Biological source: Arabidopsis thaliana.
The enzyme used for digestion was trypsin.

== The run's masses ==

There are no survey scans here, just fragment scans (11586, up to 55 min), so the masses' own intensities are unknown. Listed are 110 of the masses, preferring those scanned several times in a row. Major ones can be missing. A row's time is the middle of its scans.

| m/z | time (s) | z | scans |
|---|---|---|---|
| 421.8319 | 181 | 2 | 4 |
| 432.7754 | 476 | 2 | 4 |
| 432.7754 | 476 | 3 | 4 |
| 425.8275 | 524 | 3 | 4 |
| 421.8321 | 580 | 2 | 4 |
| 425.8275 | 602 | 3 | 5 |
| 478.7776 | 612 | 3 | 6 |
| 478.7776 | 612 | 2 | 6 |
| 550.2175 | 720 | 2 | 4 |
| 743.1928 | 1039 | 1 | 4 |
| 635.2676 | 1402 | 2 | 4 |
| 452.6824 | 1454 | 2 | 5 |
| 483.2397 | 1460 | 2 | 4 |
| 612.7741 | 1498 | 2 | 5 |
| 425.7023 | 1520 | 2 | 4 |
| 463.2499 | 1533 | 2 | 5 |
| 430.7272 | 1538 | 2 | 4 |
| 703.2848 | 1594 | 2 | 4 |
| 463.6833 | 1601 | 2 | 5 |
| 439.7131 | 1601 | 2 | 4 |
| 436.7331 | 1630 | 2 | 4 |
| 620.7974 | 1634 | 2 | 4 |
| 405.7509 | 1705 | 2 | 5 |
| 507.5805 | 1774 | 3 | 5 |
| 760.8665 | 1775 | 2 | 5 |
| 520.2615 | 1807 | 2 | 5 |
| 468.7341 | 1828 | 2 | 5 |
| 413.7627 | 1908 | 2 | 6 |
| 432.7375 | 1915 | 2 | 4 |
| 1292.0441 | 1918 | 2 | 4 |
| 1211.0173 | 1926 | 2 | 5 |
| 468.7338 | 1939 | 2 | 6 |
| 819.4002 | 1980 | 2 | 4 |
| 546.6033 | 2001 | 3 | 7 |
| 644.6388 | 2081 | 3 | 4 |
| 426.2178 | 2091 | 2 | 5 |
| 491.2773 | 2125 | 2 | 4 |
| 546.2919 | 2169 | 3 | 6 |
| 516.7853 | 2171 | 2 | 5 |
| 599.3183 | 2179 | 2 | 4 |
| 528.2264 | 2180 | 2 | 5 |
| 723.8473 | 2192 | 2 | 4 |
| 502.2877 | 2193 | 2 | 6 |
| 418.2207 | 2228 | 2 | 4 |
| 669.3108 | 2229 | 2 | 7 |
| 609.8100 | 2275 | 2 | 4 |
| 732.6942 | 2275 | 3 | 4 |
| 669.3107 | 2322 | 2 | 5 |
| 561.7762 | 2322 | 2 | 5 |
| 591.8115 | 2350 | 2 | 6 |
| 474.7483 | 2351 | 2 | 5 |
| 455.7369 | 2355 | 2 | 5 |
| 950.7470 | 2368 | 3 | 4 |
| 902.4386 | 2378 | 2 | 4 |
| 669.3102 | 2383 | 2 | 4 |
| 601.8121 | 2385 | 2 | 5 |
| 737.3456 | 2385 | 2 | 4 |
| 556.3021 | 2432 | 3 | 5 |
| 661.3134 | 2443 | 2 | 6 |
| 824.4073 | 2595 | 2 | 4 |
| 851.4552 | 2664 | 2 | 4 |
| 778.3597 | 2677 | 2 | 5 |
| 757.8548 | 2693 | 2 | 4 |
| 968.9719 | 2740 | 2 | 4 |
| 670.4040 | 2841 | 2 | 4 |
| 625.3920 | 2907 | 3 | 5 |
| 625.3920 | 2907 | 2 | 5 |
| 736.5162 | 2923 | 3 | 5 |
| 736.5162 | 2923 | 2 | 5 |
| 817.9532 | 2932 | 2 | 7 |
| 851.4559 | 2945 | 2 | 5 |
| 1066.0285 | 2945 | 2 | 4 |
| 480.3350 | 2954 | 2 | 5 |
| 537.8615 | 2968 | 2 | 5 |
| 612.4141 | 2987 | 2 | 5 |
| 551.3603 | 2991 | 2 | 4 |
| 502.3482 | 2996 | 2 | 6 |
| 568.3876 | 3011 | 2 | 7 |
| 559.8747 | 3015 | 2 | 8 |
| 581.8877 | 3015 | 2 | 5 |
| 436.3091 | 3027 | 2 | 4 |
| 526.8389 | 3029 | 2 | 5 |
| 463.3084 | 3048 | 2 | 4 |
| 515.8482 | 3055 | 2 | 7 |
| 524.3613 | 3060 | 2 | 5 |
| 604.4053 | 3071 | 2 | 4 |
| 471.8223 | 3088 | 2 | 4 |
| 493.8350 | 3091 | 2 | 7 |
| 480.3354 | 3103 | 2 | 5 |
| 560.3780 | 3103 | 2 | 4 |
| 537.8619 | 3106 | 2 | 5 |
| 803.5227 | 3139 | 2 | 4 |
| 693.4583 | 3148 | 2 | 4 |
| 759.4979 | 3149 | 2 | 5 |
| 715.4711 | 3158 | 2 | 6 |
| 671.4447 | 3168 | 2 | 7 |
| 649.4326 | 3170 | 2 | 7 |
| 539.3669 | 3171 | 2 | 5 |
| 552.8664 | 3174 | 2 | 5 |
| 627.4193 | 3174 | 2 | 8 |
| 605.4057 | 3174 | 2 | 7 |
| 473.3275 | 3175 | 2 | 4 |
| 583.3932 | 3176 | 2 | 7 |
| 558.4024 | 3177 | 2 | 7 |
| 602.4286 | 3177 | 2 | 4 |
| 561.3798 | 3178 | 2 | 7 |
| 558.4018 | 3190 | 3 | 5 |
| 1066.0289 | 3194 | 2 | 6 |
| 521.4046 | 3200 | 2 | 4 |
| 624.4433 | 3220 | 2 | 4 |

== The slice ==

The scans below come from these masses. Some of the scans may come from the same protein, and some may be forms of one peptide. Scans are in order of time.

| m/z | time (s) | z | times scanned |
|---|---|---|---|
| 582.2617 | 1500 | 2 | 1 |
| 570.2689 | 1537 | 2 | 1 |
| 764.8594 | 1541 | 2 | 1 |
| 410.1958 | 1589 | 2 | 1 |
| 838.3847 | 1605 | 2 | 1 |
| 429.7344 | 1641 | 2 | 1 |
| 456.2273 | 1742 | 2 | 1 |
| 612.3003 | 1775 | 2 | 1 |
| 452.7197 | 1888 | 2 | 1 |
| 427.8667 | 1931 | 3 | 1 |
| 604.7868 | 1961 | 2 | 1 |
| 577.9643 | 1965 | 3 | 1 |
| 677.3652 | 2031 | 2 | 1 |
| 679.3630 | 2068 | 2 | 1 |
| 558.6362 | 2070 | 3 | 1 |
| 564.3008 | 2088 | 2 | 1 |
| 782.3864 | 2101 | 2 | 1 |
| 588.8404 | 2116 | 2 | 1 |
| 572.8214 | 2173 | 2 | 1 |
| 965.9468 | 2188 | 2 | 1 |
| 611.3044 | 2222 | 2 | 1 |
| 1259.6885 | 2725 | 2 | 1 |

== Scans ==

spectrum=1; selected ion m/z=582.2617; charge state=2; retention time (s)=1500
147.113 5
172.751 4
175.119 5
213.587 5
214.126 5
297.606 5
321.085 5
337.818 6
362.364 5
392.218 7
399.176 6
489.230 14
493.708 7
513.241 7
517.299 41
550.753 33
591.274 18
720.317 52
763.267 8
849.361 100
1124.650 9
Peak assignments: {"y1 +R": 175.119, "y5": 591.274, "y6 +E": 720.317, "y7 +E": 849.361, "y8++ +K": 489.230}
Peptide call: GEKEEEEASR
Confidence: 95%
From: Eukaryotic translation initiation factor 4G (EIF4G, Q76E23)

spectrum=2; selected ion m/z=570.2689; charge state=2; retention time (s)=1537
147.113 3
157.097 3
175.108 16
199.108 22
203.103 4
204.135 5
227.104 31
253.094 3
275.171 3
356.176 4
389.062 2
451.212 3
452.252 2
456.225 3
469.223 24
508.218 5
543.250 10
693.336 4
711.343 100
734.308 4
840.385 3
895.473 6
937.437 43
Peak assignments: {"y1 +K": 147.113, "y2 +G": 204.135, "y4 +HD": 456.225, "y5 +S": 543.250, "y7 +PA": 711.343, "y7++": 356.176, "y8 +E": 840.385, "y9 +P": 937.437, "y9++": 469.223, "b2 +TT": 203.103, "y7-H2O": 693.336, "a2": 175.108, "internal TP": 199.108, "internal PE": 227.104, "internal HD": 253.094, "internal PASHD": 508.218}
Peptide call: TTPEPASHDGK
Confidence: 99%
From: Dof zinc finger protein DOF5.3 (DOF5.3, Q84TE9)

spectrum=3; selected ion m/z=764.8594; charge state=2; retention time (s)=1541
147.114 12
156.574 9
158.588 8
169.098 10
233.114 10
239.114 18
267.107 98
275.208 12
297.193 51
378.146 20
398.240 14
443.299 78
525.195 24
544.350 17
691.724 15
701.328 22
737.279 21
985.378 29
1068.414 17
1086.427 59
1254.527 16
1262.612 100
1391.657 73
Peak assignments: {"y1 +K": 147.114, "y2 +K": 275.208, "y4 +PA": 443.299, "y5 +T": 544.350, "y11": 1262.612, "y12 +E": 1391.657, "b2 +HE": 267.107, "b4 +EE": 525.195, "b6++ +ET": 378.146, "b8 +TE": 985.378, "b9 +T": 1086.427, "b6-H2O": 737.279, "b9-H2O": 1068.414, "a2": 239.114, "internal PA": 169.098, "internal PAK": 297.193, "internal TPAK": 398.240}
Peptide call: HEEEETTETPAKK
Confidence: 99%
From: Probable nucleolar protein 5-2 (NOP5-2, Q9MAB3)

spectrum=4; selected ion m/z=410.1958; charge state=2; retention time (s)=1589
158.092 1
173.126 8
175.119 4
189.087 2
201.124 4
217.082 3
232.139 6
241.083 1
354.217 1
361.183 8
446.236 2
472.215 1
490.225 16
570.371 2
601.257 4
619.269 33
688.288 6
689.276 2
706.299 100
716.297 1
Peak assignments: {"y1 +R": 175.119, "y2 +G": 232.139, "y3 +E": 361.183, "y4 +E": 490.225, "y5 +E": 619.269, "y6 +S": 706.299, "b2 +IS": 201.124, "y1-NH3": 158.092, "y4-H2O": 472.215, "y5-H2O": 601.257, "y6-H2O": 688.288, "y6-NH3": 689.276, "a2": 173.126, "internal SE-CO": 189.087, "internal SE": 217.082}
Peptide call: ISEEEGR
Confidence: 99%
From: Chaperone DnaJ-domain superfamily protein (At5g22080, Q9C580)

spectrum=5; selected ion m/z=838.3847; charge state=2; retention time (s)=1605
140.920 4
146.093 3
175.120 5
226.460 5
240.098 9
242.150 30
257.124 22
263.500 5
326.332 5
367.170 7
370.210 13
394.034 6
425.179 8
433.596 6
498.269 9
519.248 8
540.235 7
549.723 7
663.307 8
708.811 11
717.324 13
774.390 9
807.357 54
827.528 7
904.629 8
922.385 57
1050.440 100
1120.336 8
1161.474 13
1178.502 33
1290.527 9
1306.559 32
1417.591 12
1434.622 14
Peak assignments: {"y1 +R": 175.120, "y4 +TNE": 519.248, "y6 +GS": 663.307, "y8 +GS": 807.357, "y9 +D": 922.385, "y11 +GA": 1050.440, "y12 +Q": 1178.502, "y13 +Q": 1306.559, "y14 +Q": 1434.622, "b2 +LQ": 242.150, "b3 +Q": 370.210, "b4 +Q": 498.269, "y12-NH3": 1161.474, "y14-NH3": 1417.591, "y14-H2O++": 708.811, "internal QQ": 257.124}
Peptide call: LQQQQGADGSGSTNER
Confidence: 99%
From: E3 ubiquitin-protein ligase UPL3 (UPL3, Q6WWW4)

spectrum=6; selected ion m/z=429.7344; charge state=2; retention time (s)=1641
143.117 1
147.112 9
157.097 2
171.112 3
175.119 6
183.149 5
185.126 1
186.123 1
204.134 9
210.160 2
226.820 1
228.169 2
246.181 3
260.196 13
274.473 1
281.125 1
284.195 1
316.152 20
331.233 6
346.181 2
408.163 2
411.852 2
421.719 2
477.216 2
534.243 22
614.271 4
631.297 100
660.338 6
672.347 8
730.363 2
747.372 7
Peak assignments: {"y1 +R": 175.119, "y5": 534.243, "y6 +P": 631.297, "y6++": 316.152, "y7 +V": 730.363, "b2 +KV": 228.169, "y6-NH3": 614.271, "b2-H2O": 210.160}
Peptide call: KVPGGNMR
Confidence: 99%
From: T-complex protein 1 subunit eta (CCT7, Q9SF16)

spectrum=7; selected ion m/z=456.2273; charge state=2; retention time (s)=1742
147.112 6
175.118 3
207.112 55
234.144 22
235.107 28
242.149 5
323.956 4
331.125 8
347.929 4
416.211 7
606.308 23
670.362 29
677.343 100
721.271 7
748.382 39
Peak assignments: {"y1 +K": 147.112, "y2 +S": 234.144, "y6": 606.308, "y7 +A": 677.343, "y8 +A": 748.382, "b2 +YA": 235.107, "a2": 207.112, "internal AGSD": 331.125}
Peptide call: YAAGSDISK
Confidence: 99%
From: Uncharacterized protein (AXX17_At2g30890, A0A178VM25)

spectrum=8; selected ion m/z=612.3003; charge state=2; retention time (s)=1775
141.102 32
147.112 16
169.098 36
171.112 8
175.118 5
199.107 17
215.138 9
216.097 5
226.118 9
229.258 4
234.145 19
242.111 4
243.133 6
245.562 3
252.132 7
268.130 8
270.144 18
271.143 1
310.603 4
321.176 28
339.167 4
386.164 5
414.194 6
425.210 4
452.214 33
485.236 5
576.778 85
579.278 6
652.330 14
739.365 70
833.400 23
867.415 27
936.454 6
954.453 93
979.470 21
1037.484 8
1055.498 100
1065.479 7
Peak assignments: {"y1 +K": 147.112, "y2 +S": 234.145, "y3 +S": 321.176, "y4 +M": 452.214, "y6 +TV": 652.330, "y7 +S": 739.365, "y8 +Q": 867.415, "y9 +S": 954.453, "y10 +T": 1055.498, "y11++ +P": 576.778, "b2 +AP": 169.098, "b3 +T": 270.144, "b5 +SQ": 485.236, "y8-H2O++": 425.210, "y9-H2O": 936.454, "y10-H2O": 1037.484, "b3-H2O": 252.132, "b4-H2O": 339.167, "a2": 141.102, "internal PT-CO": 171.112, "internal PT": 199.107, "internal SQ": 216.097, "internal PTSQ": 414.194}
Peptide call: APTSQSTVMSSK
Confidence: 99%
From: Eukaryotic translation initiation factor 4G (EIF4G, Q76E23)

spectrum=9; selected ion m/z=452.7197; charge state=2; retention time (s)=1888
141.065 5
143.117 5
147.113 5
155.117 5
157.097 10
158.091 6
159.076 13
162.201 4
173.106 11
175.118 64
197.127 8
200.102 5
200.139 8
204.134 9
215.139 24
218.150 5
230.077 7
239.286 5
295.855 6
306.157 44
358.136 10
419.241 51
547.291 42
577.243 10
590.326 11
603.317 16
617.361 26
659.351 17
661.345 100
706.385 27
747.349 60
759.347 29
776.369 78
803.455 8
Peak assignments: {"y1 +R": 175.118, "y2 +M": 306.157, "y3 +L": 419.241, "y4 +Q": 547.291, "y5 +N": 661.345, "y6 +D": 776.369, "b4": 358.136, "y1-NH3": 158.091, "y6-NH3": 759.347, "internal DN": 230.077}
Peptide call: GADNQLMR
Confidence: 99%
From: Eukaryotic translation initiation factor 4G (EIF4G, Q76E23)

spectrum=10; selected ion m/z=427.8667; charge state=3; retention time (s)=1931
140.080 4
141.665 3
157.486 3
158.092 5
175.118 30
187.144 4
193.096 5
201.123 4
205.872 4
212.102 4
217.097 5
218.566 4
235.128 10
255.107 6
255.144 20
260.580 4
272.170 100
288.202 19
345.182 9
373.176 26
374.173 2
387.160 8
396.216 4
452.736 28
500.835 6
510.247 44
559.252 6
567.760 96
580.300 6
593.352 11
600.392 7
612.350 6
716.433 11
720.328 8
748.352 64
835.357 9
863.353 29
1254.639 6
Peak assignments: {"y1 +R": 175.118, "y2 +P": 272.170, "y6": 748.352, "y7++ +R": 452.736, "y8++ +D": 510.247, "y9++ +D": 567.760, "y1-NH3": 158.092, "y2-NH3": 255.144, "y9-NH3++": 559.252, "internal DDR": 387.160}
Peptide call: FDDRPSYEPR
Confidence: 99%
From: Eukaryotic translation initiation factor 4G (EIF4G, Q76E23)

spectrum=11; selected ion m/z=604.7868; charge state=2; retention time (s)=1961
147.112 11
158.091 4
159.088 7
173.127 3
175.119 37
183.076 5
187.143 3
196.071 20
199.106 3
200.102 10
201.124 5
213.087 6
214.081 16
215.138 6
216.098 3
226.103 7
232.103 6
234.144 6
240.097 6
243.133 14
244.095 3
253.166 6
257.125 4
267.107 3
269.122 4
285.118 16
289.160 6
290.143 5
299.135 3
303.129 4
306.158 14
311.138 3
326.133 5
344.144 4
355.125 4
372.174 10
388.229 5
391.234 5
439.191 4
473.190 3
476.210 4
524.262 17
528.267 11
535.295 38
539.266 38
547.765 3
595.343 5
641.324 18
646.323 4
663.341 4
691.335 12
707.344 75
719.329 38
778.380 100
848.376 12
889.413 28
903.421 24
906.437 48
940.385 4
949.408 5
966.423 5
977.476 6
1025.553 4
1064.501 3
Peak assignments: {"y1 +R": 175.119, "y2 +N": 289.160, "y3 +V": 388.229, "y4 +F": 535.295, "y6 +GD": 707.344, "y7 +A": 778.380, "y8 +Q": 906.437, "y9 +A": 977.476, "y10 +S": 1064.501, "b4": 303.129, "y1-NH3": 158.091, "y8-NH3": 889.413, "b3-H2O": 214.081, "b4-H2O": 285.118, "internal AQ": 200.102, "internal QAG": 257.125, "internal DFVN": 476.210}
Peptide call: GSSAQAGDFVNR
Confidence: 99%
From: Peptidyl-prolyl cis-trans isomerase CYP95 (CYP95, Q8RWY7)

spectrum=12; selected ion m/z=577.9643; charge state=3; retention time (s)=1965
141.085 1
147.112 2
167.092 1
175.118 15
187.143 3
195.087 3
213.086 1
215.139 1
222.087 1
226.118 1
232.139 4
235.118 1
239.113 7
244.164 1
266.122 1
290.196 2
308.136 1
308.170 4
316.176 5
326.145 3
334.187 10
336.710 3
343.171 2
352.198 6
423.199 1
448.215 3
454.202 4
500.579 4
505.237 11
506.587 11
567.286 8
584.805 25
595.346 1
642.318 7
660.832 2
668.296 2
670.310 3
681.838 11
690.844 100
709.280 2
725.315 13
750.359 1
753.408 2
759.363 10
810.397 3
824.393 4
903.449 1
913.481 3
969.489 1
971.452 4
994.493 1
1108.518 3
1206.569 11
Peak assignments: {"y1 +R": 175.118, "y5++": 336.710, "y9++": 584.805, "y10++ +D": 642.318, "y11++ +P": 690.844, "y12+++ +H": 506.587, "b2 +IT": 215.139, "b3 +H": 352.198, "y11-H2O++": 681.838, "b3-H2O": 334.187, "a2": 187.143, "internal PD": 213.086, "internal HP": 235.118, "internal TH": 239.113, "internal PDTHEE": 709.280}
Peptide call: ITHPDTHEELRLDR
Confidence: 90%
From: Eukaryotic translation initiation factor 4G (EIF4G, Q76E23)

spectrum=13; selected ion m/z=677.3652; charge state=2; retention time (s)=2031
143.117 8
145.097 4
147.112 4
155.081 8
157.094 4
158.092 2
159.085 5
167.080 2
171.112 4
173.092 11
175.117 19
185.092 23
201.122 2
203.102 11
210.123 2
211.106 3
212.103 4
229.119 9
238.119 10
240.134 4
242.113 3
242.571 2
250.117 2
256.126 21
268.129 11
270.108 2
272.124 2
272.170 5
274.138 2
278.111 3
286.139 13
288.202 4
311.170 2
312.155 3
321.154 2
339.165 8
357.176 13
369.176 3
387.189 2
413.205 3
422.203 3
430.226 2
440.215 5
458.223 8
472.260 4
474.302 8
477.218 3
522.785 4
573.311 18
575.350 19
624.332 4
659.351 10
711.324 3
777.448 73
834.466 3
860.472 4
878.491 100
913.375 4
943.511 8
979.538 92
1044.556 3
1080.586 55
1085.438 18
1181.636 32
Peak assignments: {"y1 +R": 175.117, "y2 +L": 288.202, "y4 +SV": 474.302, "y5 +T": 575.350, "y7 +TT": 777.448, "y8 +T": 878.491, "y9 +T": 979.538, "y10 +T": 1080.586, "y11 +T": 1181.636, "b2 +AT": 173.092, "b3 +T": 274.138, "y1-NH3": 158.092, "b2-H2O": 155.081, "b3-H2O": 256.126, "b4-H2O": 357.176, "b5-H2O": 458.223, "a2": 145.097, "internal TT-H2O": 185.092, "internal TT": 203.102}
Peptide call: ATTTTTTTTSVLR
Confidence: 99%
From: T1N6.14 protein (At1g01730, Q9LQ83)

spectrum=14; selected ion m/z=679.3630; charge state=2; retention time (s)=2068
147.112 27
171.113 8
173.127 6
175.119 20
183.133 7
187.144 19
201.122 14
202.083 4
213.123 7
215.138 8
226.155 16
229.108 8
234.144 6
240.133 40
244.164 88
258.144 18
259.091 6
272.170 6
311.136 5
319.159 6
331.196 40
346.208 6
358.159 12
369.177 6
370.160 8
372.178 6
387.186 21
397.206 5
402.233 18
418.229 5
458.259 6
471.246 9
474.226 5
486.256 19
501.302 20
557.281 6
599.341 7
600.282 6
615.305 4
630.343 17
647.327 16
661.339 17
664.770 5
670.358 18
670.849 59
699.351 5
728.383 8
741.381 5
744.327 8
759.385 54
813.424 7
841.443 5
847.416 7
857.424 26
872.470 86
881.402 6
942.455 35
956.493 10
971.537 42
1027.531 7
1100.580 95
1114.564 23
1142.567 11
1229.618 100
Peak assignments: {"y1 +K": 147.112, "y2 +P": 244.164, "y3 +S": 331.196, "y4 +A": 402.233, "y5 +V": 501.302, "y6 +E": 630.343, "y7 +E": 759.385, "y8 +I": 872.470, "y9 +V": 971.537, "y10 +E": 1100.580, "y11 +E": 1229.618, "b2 +KE": 258.144, "b3 +E": 387.186, "b4 +V": 486.256, "b5 +I": 599.341, "b6 +E": 728.383, "b7 +E": 857.424, "b8 +V": 956.493, "b9 +A": 1027.531, "b10 +S": 1114.564, "y2-H2O": 226.155, "y7-H2O": 741.381, "b2-H2O": 240.133, "b3-H2O": 369.177, "b3-NH3": 370.160, "a4": 458.259, "parent-H2O++": 670.358, "parent-NH3++": 670.849, "internal VA": 171.113, "internal EE": 259.091, "internal EEV": 358.159, "internal IEE": 372.178, "internal EEVI": 471.246}
Peptide call: KEEVIEEVASPK
Confidence: 99%
From: H/ACA ribonucleoprotein complex subunit 4 (CBF5, Q9LD90)

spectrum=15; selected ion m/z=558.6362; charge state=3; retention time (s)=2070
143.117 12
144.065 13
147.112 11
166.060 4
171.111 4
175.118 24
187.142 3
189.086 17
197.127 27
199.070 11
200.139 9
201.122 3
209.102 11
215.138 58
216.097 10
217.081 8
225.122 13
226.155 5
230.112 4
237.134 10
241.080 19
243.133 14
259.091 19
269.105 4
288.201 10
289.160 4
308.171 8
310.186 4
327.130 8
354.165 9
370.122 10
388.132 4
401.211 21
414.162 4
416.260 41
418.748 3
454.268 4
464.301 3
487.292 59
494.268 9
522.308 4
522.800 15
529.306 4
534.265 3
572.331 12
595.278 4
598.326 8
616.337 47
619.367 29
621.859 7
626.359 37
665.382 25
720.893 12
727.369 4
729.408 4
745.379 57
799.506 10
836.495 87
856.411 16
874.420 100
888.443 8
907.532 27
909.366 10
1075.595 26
Peak assignments: {"y1 +R": 175.118, "y3 +PE": 401.211, "y4 +K": 529.306, "y5 +P": 626.359, "y7 +PL": 836.495, "y7++": 418.748, "y8 +A": 907.532, "y8++": 454.268, "y9++ +H": 522.800, "y10++ +V": 572.331, "y11++ +V": 621.859, "y12++ +S": 665.382, "y13++ +Q": 729.408, "b2 +DT": 217.081, "y13-NH3++": 720.893, "b2-H2O": 199.070, "b3-H2O": 327.130, "b4-H2O": 414.162, "a2": 189.086, "internal VHA": 308.171}
Peptide call: DTQSVVHAPLPKPER
Confidence: 99%
From: Uncharacterized protein (AXX17_At4g03010, A0A178V0R0)

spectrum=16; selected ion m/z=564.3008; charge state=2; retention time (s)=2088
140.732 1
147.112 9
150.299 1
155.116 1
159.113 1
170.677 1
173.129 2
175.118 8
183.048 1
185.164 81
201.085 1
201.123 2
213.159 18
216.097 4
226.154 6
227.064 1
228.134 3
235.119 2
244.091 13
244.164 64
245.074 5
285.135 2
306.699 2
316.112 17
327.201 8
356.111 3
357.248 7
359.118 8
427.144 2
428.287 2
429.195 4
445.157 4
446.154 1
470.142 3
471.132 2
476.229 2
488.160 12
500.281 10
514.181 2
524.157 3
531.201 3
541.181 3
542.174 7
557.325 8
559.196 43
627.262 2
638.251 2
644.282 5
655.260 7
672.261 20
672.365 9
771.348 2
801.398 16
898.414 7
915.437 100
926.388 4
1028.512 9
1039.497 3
Peak assignments: {"y1 +K": 147.112, "y2 +P": 244.164, "y3 +I": 357.248, "y4 +A": 428.287, "y5 +E": 557.325, "y7 +ED": 801.398, "y8 +N": 915.437, "y9 +I": 1028.512, "b2 +VI": 213.159, "b3 +N": 327.201, "b7": 771.348, "y2-H2O": 226.154, "y8-NH3": 898.414, "a2": 185.164, "internal EA": 201.085, "internal NE-CO": 216.097, "internal ED-H2O": 227.064, "internal IN": 228.134, "internal NE": 244.091, "internal ED": 245.074, "internal DEA": 316.112, "internal NED": 359.118, "internal DEAI": 429.195, "internal EDEA": 445.157, "internal NEDE": 488.160}
Peptide call: VINEDEAIPK
Confidence: 99%
From: Cyclin-like protein (At1g70620, A0A1P8AML1)

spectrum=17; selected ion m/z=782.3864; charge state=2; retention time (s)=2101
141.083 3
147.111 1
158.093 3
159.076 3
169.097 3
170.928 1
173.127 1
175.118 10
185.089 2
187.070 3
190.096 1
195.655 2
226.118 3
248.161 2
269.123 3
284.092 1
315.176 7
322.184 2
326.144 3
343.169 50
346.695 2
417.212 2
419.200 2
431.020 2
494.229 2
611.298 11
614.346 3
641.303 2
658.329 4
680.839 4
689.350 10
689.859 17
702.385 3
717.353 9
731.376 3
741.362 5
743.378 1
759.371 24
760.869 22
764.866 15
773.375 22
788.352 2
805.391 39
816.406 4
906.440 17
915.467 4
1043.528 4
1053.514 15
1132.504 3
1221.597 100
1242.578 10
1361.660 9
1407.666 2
Peak assignments: {"y1 +R": 175.118, "y2 +F": 322.184, "y7": 805.391, "y8 +T": 906.440, "y9 +F": 1053.514, "y11 +PA": 1221.597, "y11++": 611.298, "y12++ +R": 689.350, "b2 +GE": 187.070, "b3 +R": 343.169, "b6 +PAF": 658.329, "b7 +T": 759.371, "b12": 1242.578, "y1-NH3": 158.093, "y3-NH3": 419.200, "y7-NH3": 788.352, "y12-NH3++": 680.839, "b3-NH3": 326.144, "b5-NH3": 494.229, "b6-NH3": 641.303, "b7-H2O": 741.362, "a2": 159.076, "a3": 315.176, "a7": 731.376, "parent-H2O++": 773.375, "internal PA": 169.097, "internal PQ": 226.118, "internal PAFT": 417.212}
Peptide call: GERPAFTPQSGNFR
Confidence: 99%
From: Nucleolin 1 (NUCL1, Q9FVQ1)
Further peaks fit a co-eluting peptide: EGDSMQVDSPAAVEK [z=2] - y1 147.111, y6 614.346, y8 816.406, y9 915.467, y10 1043.528

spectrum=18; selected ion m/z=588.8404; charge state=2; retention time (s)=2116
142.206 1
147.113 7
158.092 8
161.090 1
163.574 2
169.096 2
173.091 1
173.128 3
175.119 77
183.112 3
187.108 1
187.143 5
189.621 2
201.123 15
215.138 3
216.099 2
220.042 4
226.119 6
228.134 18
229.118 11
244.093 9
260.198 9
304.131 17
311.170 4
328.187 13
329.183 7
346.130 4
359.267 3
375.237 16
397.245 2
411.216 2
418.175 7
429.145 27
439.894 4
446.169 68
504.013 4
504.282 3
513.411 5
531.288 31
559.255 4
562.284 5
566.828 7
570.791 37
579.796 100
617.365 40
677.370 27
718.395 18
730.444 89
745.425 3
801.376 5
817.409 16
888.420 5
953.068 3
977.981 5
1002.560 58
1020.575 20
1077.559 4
Peak assignments: no assignments
Peptide call: no reliable match

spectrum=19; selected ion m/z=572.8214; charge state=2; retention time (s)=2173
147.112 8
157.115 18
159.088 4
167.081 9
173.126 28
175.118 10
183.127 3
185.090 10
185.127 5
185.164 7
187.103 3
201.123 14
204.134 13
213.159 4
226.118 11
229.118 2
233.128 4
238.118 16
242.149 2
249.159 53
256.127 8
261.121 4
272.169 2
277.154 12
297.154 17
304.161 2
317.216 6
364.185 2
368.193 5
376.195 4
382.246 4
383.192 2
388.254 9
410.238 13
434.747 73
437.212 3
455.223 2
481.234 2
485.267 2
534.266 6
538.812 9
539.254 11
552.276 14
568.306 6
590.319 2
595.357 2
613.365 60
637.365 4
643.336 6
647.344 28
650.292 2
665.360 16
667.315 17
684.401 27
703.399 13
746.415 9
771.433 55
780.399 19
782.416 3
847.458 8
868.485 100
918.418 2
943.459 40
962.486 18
Peak assignments: {"y1 +K": 147.112, "y2 +G": 204.134, "y3 +I": 317.216, "y4 +A": 388.254, "y6 +PQ": 613.365, "y7 +A": 684.401, "y8 +S": 771.433, "y9 +P": 868.485, "y9++": 434.747, "b2 +IY": 277.154, "a2": 249.159, "internal PS-H2O": 167.081, "internal PS": 185.090, "internal AI": 185.127, "internal PQ": 226.118, "internal YP-CO": 233.128, "internal PSA-H2O": 238.118, "internal AIG": 242.149, "internal PSA": 256.127, "internal YP": 261.121, "internal APQ": 297.154, "internal APQA": 368.193, "internal PQAI": 410.238, "internal PSAPQA": 552.276}
Peptide call: IYPSAPQAIGK
Confidence: 99%
From: Decapping 5-like protein (DCP5-L, Q9FH77)
Further peaks fit a co-eluting peptide: TVYLQYSNR [z=2] - y1 175.118, b2 201.123, b3 364.185, y3 376.195, y4 539.254, y5 667.315, y6 780.399, y7 943.459

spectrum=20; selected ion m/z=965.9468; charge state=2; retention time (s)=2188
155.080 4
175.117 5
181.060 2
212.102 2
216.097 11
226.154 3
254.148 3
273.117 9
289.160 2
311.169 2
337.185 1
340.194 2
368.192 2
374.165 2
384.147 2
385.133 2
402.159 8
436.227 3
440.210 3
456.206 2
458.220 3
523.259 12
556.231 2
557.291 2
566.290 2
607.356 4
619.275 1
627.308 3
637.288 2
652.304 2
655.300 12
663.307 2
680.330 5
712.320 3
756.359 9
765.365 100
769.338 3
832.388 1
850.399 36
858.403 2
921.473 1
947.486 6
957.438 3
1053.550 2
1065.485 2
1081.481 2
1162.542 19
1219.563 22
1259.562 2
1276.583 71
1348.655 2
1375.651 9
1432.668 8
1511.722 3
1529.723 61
Peak assignments: {"y1 +R": 175.117, "y2 +N": 289.160, "y3 +F": 436.227, "y4 +S": 523.259, "y5 +E": 652.304, "y7 +PT": 850.399, "y9 +TN": 1065.485, "y10 +P": 1162.542, "y11 +G": 1219.563, "y12 +G": 1276.583, "y13 +V": 1375.651, "y14 +G": 1432.668, "y15 +P": 1529.723, "y15++": 765.365, "y17++ +GE": 858.403, "b2 +SQ": 216.097, "b3 +G": 273.117, "b4 +E": 402.159, "b6 +PG": 556.231, "b7 +V": 655.300, "b8 +G": 712.320, "b9 +G": 769.338, "b12 +PTN": 1081.481, "y7-H2O": 832.388, "y12-NH3": 1259.562, "y15-H2O": 1511.722, "y15-H2O++": 756.359, "b4-H2O": 384.147, "b4-NH3": 385.133, "b7-H2O": 637.288, "a4": 374.165, "a7": 627.308, "internal PG": 155.080, "internal NP": 212.102, "internal PGV": 254.148, "internal PGVG": 311.169, "internal PGVGG": 368.192}
Peptide call: SQGEPGVGGPTNPTESFNR
Confidence: 99%
From: a variant or close relative of Eukaryotic translation initiation factor 4G (EIF4G, Q76E23)

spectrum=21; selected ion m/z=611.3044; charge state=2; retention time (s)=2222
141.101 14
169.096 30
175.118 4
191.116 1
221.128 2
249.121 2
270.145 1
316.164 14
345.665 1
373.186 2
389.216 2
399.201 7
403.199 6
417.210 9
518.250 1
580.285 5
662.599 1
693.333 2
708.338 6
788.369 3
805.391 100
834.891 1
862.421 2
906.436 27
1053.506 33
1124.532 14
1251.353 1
Relative to scan 17, this peptide measures about 342.16 Da lighter. Recurring here: that scan's y1, y7, y8 and y9. Moved by the same mass: scan 17's b6 to 316.164 (b3 here), b7 to 417.210 (b4 here).
Peak assignments: {"y1 +R": 175.118, "y5": 580.285, "y6 +Q": 708.338, "y7 +P": 805.391, "y7++": 403.199, "y8 +T": 906.436, "y9 +F": 1053.506, "y10 +A": 1124.532, "b2 +PA": 169.096, "b3 +F": 316.164, "b4 +T": 417.210, "y6-H2O++": 345.665, "y7-NH3": 788.369, "y9-H2O++": 518.250, "b4-H2O": 399.201, "a2": 141.101, "a4": 389.216, "internal FT-CO": 221.128, "internal FT": 249.121}
Peptide call: PAFTPQSGNFR
Confidence: 99%
From: Nucleolin 1 (NUCL1, Q9FVQ1)

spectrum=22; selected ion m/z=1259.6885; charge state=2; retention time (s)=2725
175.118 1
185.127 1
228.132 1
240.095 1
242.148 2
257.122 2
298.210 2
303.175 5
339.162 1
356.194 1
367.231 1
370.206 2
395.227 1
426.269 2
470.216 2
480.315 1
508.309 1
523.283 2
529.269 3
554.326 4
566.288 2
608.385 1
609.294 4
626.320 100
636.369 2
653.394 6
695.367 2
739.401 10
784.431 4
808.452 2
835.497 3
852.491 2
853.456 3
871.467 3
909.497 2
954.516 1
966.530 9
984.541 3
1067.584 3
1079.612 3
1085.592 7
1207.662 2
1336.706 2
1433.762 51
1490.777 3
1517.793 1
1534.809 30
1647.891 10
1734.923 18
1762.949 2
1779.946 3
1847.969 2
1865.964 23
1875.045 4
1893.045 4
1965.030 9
Peak assignments: {"y1 +R": 175.118, "y2 +Q": 303.175, "y4 +PE": 529.269, "y5 +P": 626.320, "y6 +L": 739.401, "y7 +L": 852.491, "y8 +N": 966.530, "y9 +I": 1079.612, "y10 +Q": 1207.662, "y11 +E": 1336.706, "y12 +P": 1433.762, "y13 +T": 1534.809, "y14 +L": 1647.891, "y15 +S": 1734.923, "y16 +M": 1865.964, "y17 +V": 1965.030, "b2 +AL": 185.127, "b3 +L": 298.210, "b4 +Q": 426.269, "b5 +Q": 554.326, "b6 +V": 653.394, "b7 +M": 784.431, "b8 +S": 871.467, "b9 +L": 984.541, "b10 +T": 1085.592, "b16": 1779.946, "b17 +L": 1893.045, "y5-NH3": 609.294, "y13-NH3": 1517.793, "y16-H2O": 1847.969, "b6-NH3": 636.369, "b8-H2O": 853.456, "b10-H2O": 1067.584, "internal QV": 228.132, "internal LQ": 242.148, "internal QQ": 257.122, "internal LQQ": 370.206, "internal PEQINL": 695.367}
Peptide call: ALLQQVMSLTPEQINLLPPEQR
Confidence: 99%
From: ESP1 (AXX17_At1g68120, A0A178W8Y4)

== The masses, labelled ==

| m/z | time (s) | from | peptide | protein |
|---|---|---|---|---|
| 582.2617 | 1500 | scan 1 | GEKEEEEASR | EIF4G |
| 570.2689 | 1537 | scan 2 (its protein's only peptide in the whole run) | TTPEPASHDGK | DOF5.3 (rests on one peptide) |
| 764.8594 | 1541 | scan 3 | HEEEETTETPAKK | NOP5-2 |
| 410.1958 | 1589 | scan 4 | ISEEEGR | Chaperone DnaJ-domain superfamily protein (Q9C580) |
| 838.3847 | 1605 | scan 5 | LQQQQGADGSGSTNER | UPL3 |
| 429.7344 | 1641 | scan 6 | KVPGGNMR | CCT7 |
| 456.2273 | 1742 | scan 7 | YAAGSDISK | Uncharacterized protein (A0A178VM25) |
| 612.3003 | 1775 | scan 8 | APTSQSTVMSSK | EIF4G |
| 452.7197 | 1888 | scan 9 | GADNQLMR | EIF4G |
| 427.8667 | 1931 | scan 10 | FDDRPSYEPR | EIF4G |
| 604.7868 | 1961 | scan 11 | GSSAQAGDFVNR | CYP95 |
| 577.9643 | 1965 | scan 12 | ITHPDTHEELRLDR | EIF4G |
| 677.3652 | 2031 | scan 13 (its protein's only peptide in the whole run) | ATTTTTTTTSVLR | T1N6.14 protein (Q9LQ83) (rests on one peptide) |
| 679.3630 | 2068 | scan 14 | KEEVIEEVASPK | CBF5 |
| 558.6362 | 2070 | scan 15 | DTQSVVHAPLPKPER | Uncharacterized protein (A0A178V0R0) |
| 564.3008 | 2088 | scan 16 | VINEDEAIPK | Cyclin-like protein (A0A1P8AML1) |
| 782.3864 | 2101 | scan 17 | GERPAFTPQSGNFR | NUCL1 |
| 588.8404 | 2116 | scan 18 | unlabelled | - |
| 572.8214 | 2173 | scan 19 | IYPSAPQAIGK | DCP5-L |
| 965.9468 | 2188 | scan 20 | SQGEPGVGGPTNPTESFNR | a variant or close relative of EIF4G |
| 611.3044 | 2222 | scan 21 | PAFTPQSGNFR | NUCL1 |
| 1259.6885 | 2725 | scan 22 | ALLQQVMSLTPEQINLLPPEQR | ESP1 (A0A178W8Y4) |

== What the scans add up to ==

- Scans 1, 8, 9, 10, 12 and 20: 6 peptides of Eukaryotic translation initiation factor 4G (EIF4G, Q76E23) or of its close relatives.
- Scans 17 and 21: 2 peptides of Nucleolin 1 (NUCL1, Q9FVQ1). These scans cover residues 379-392 of its 557 residues.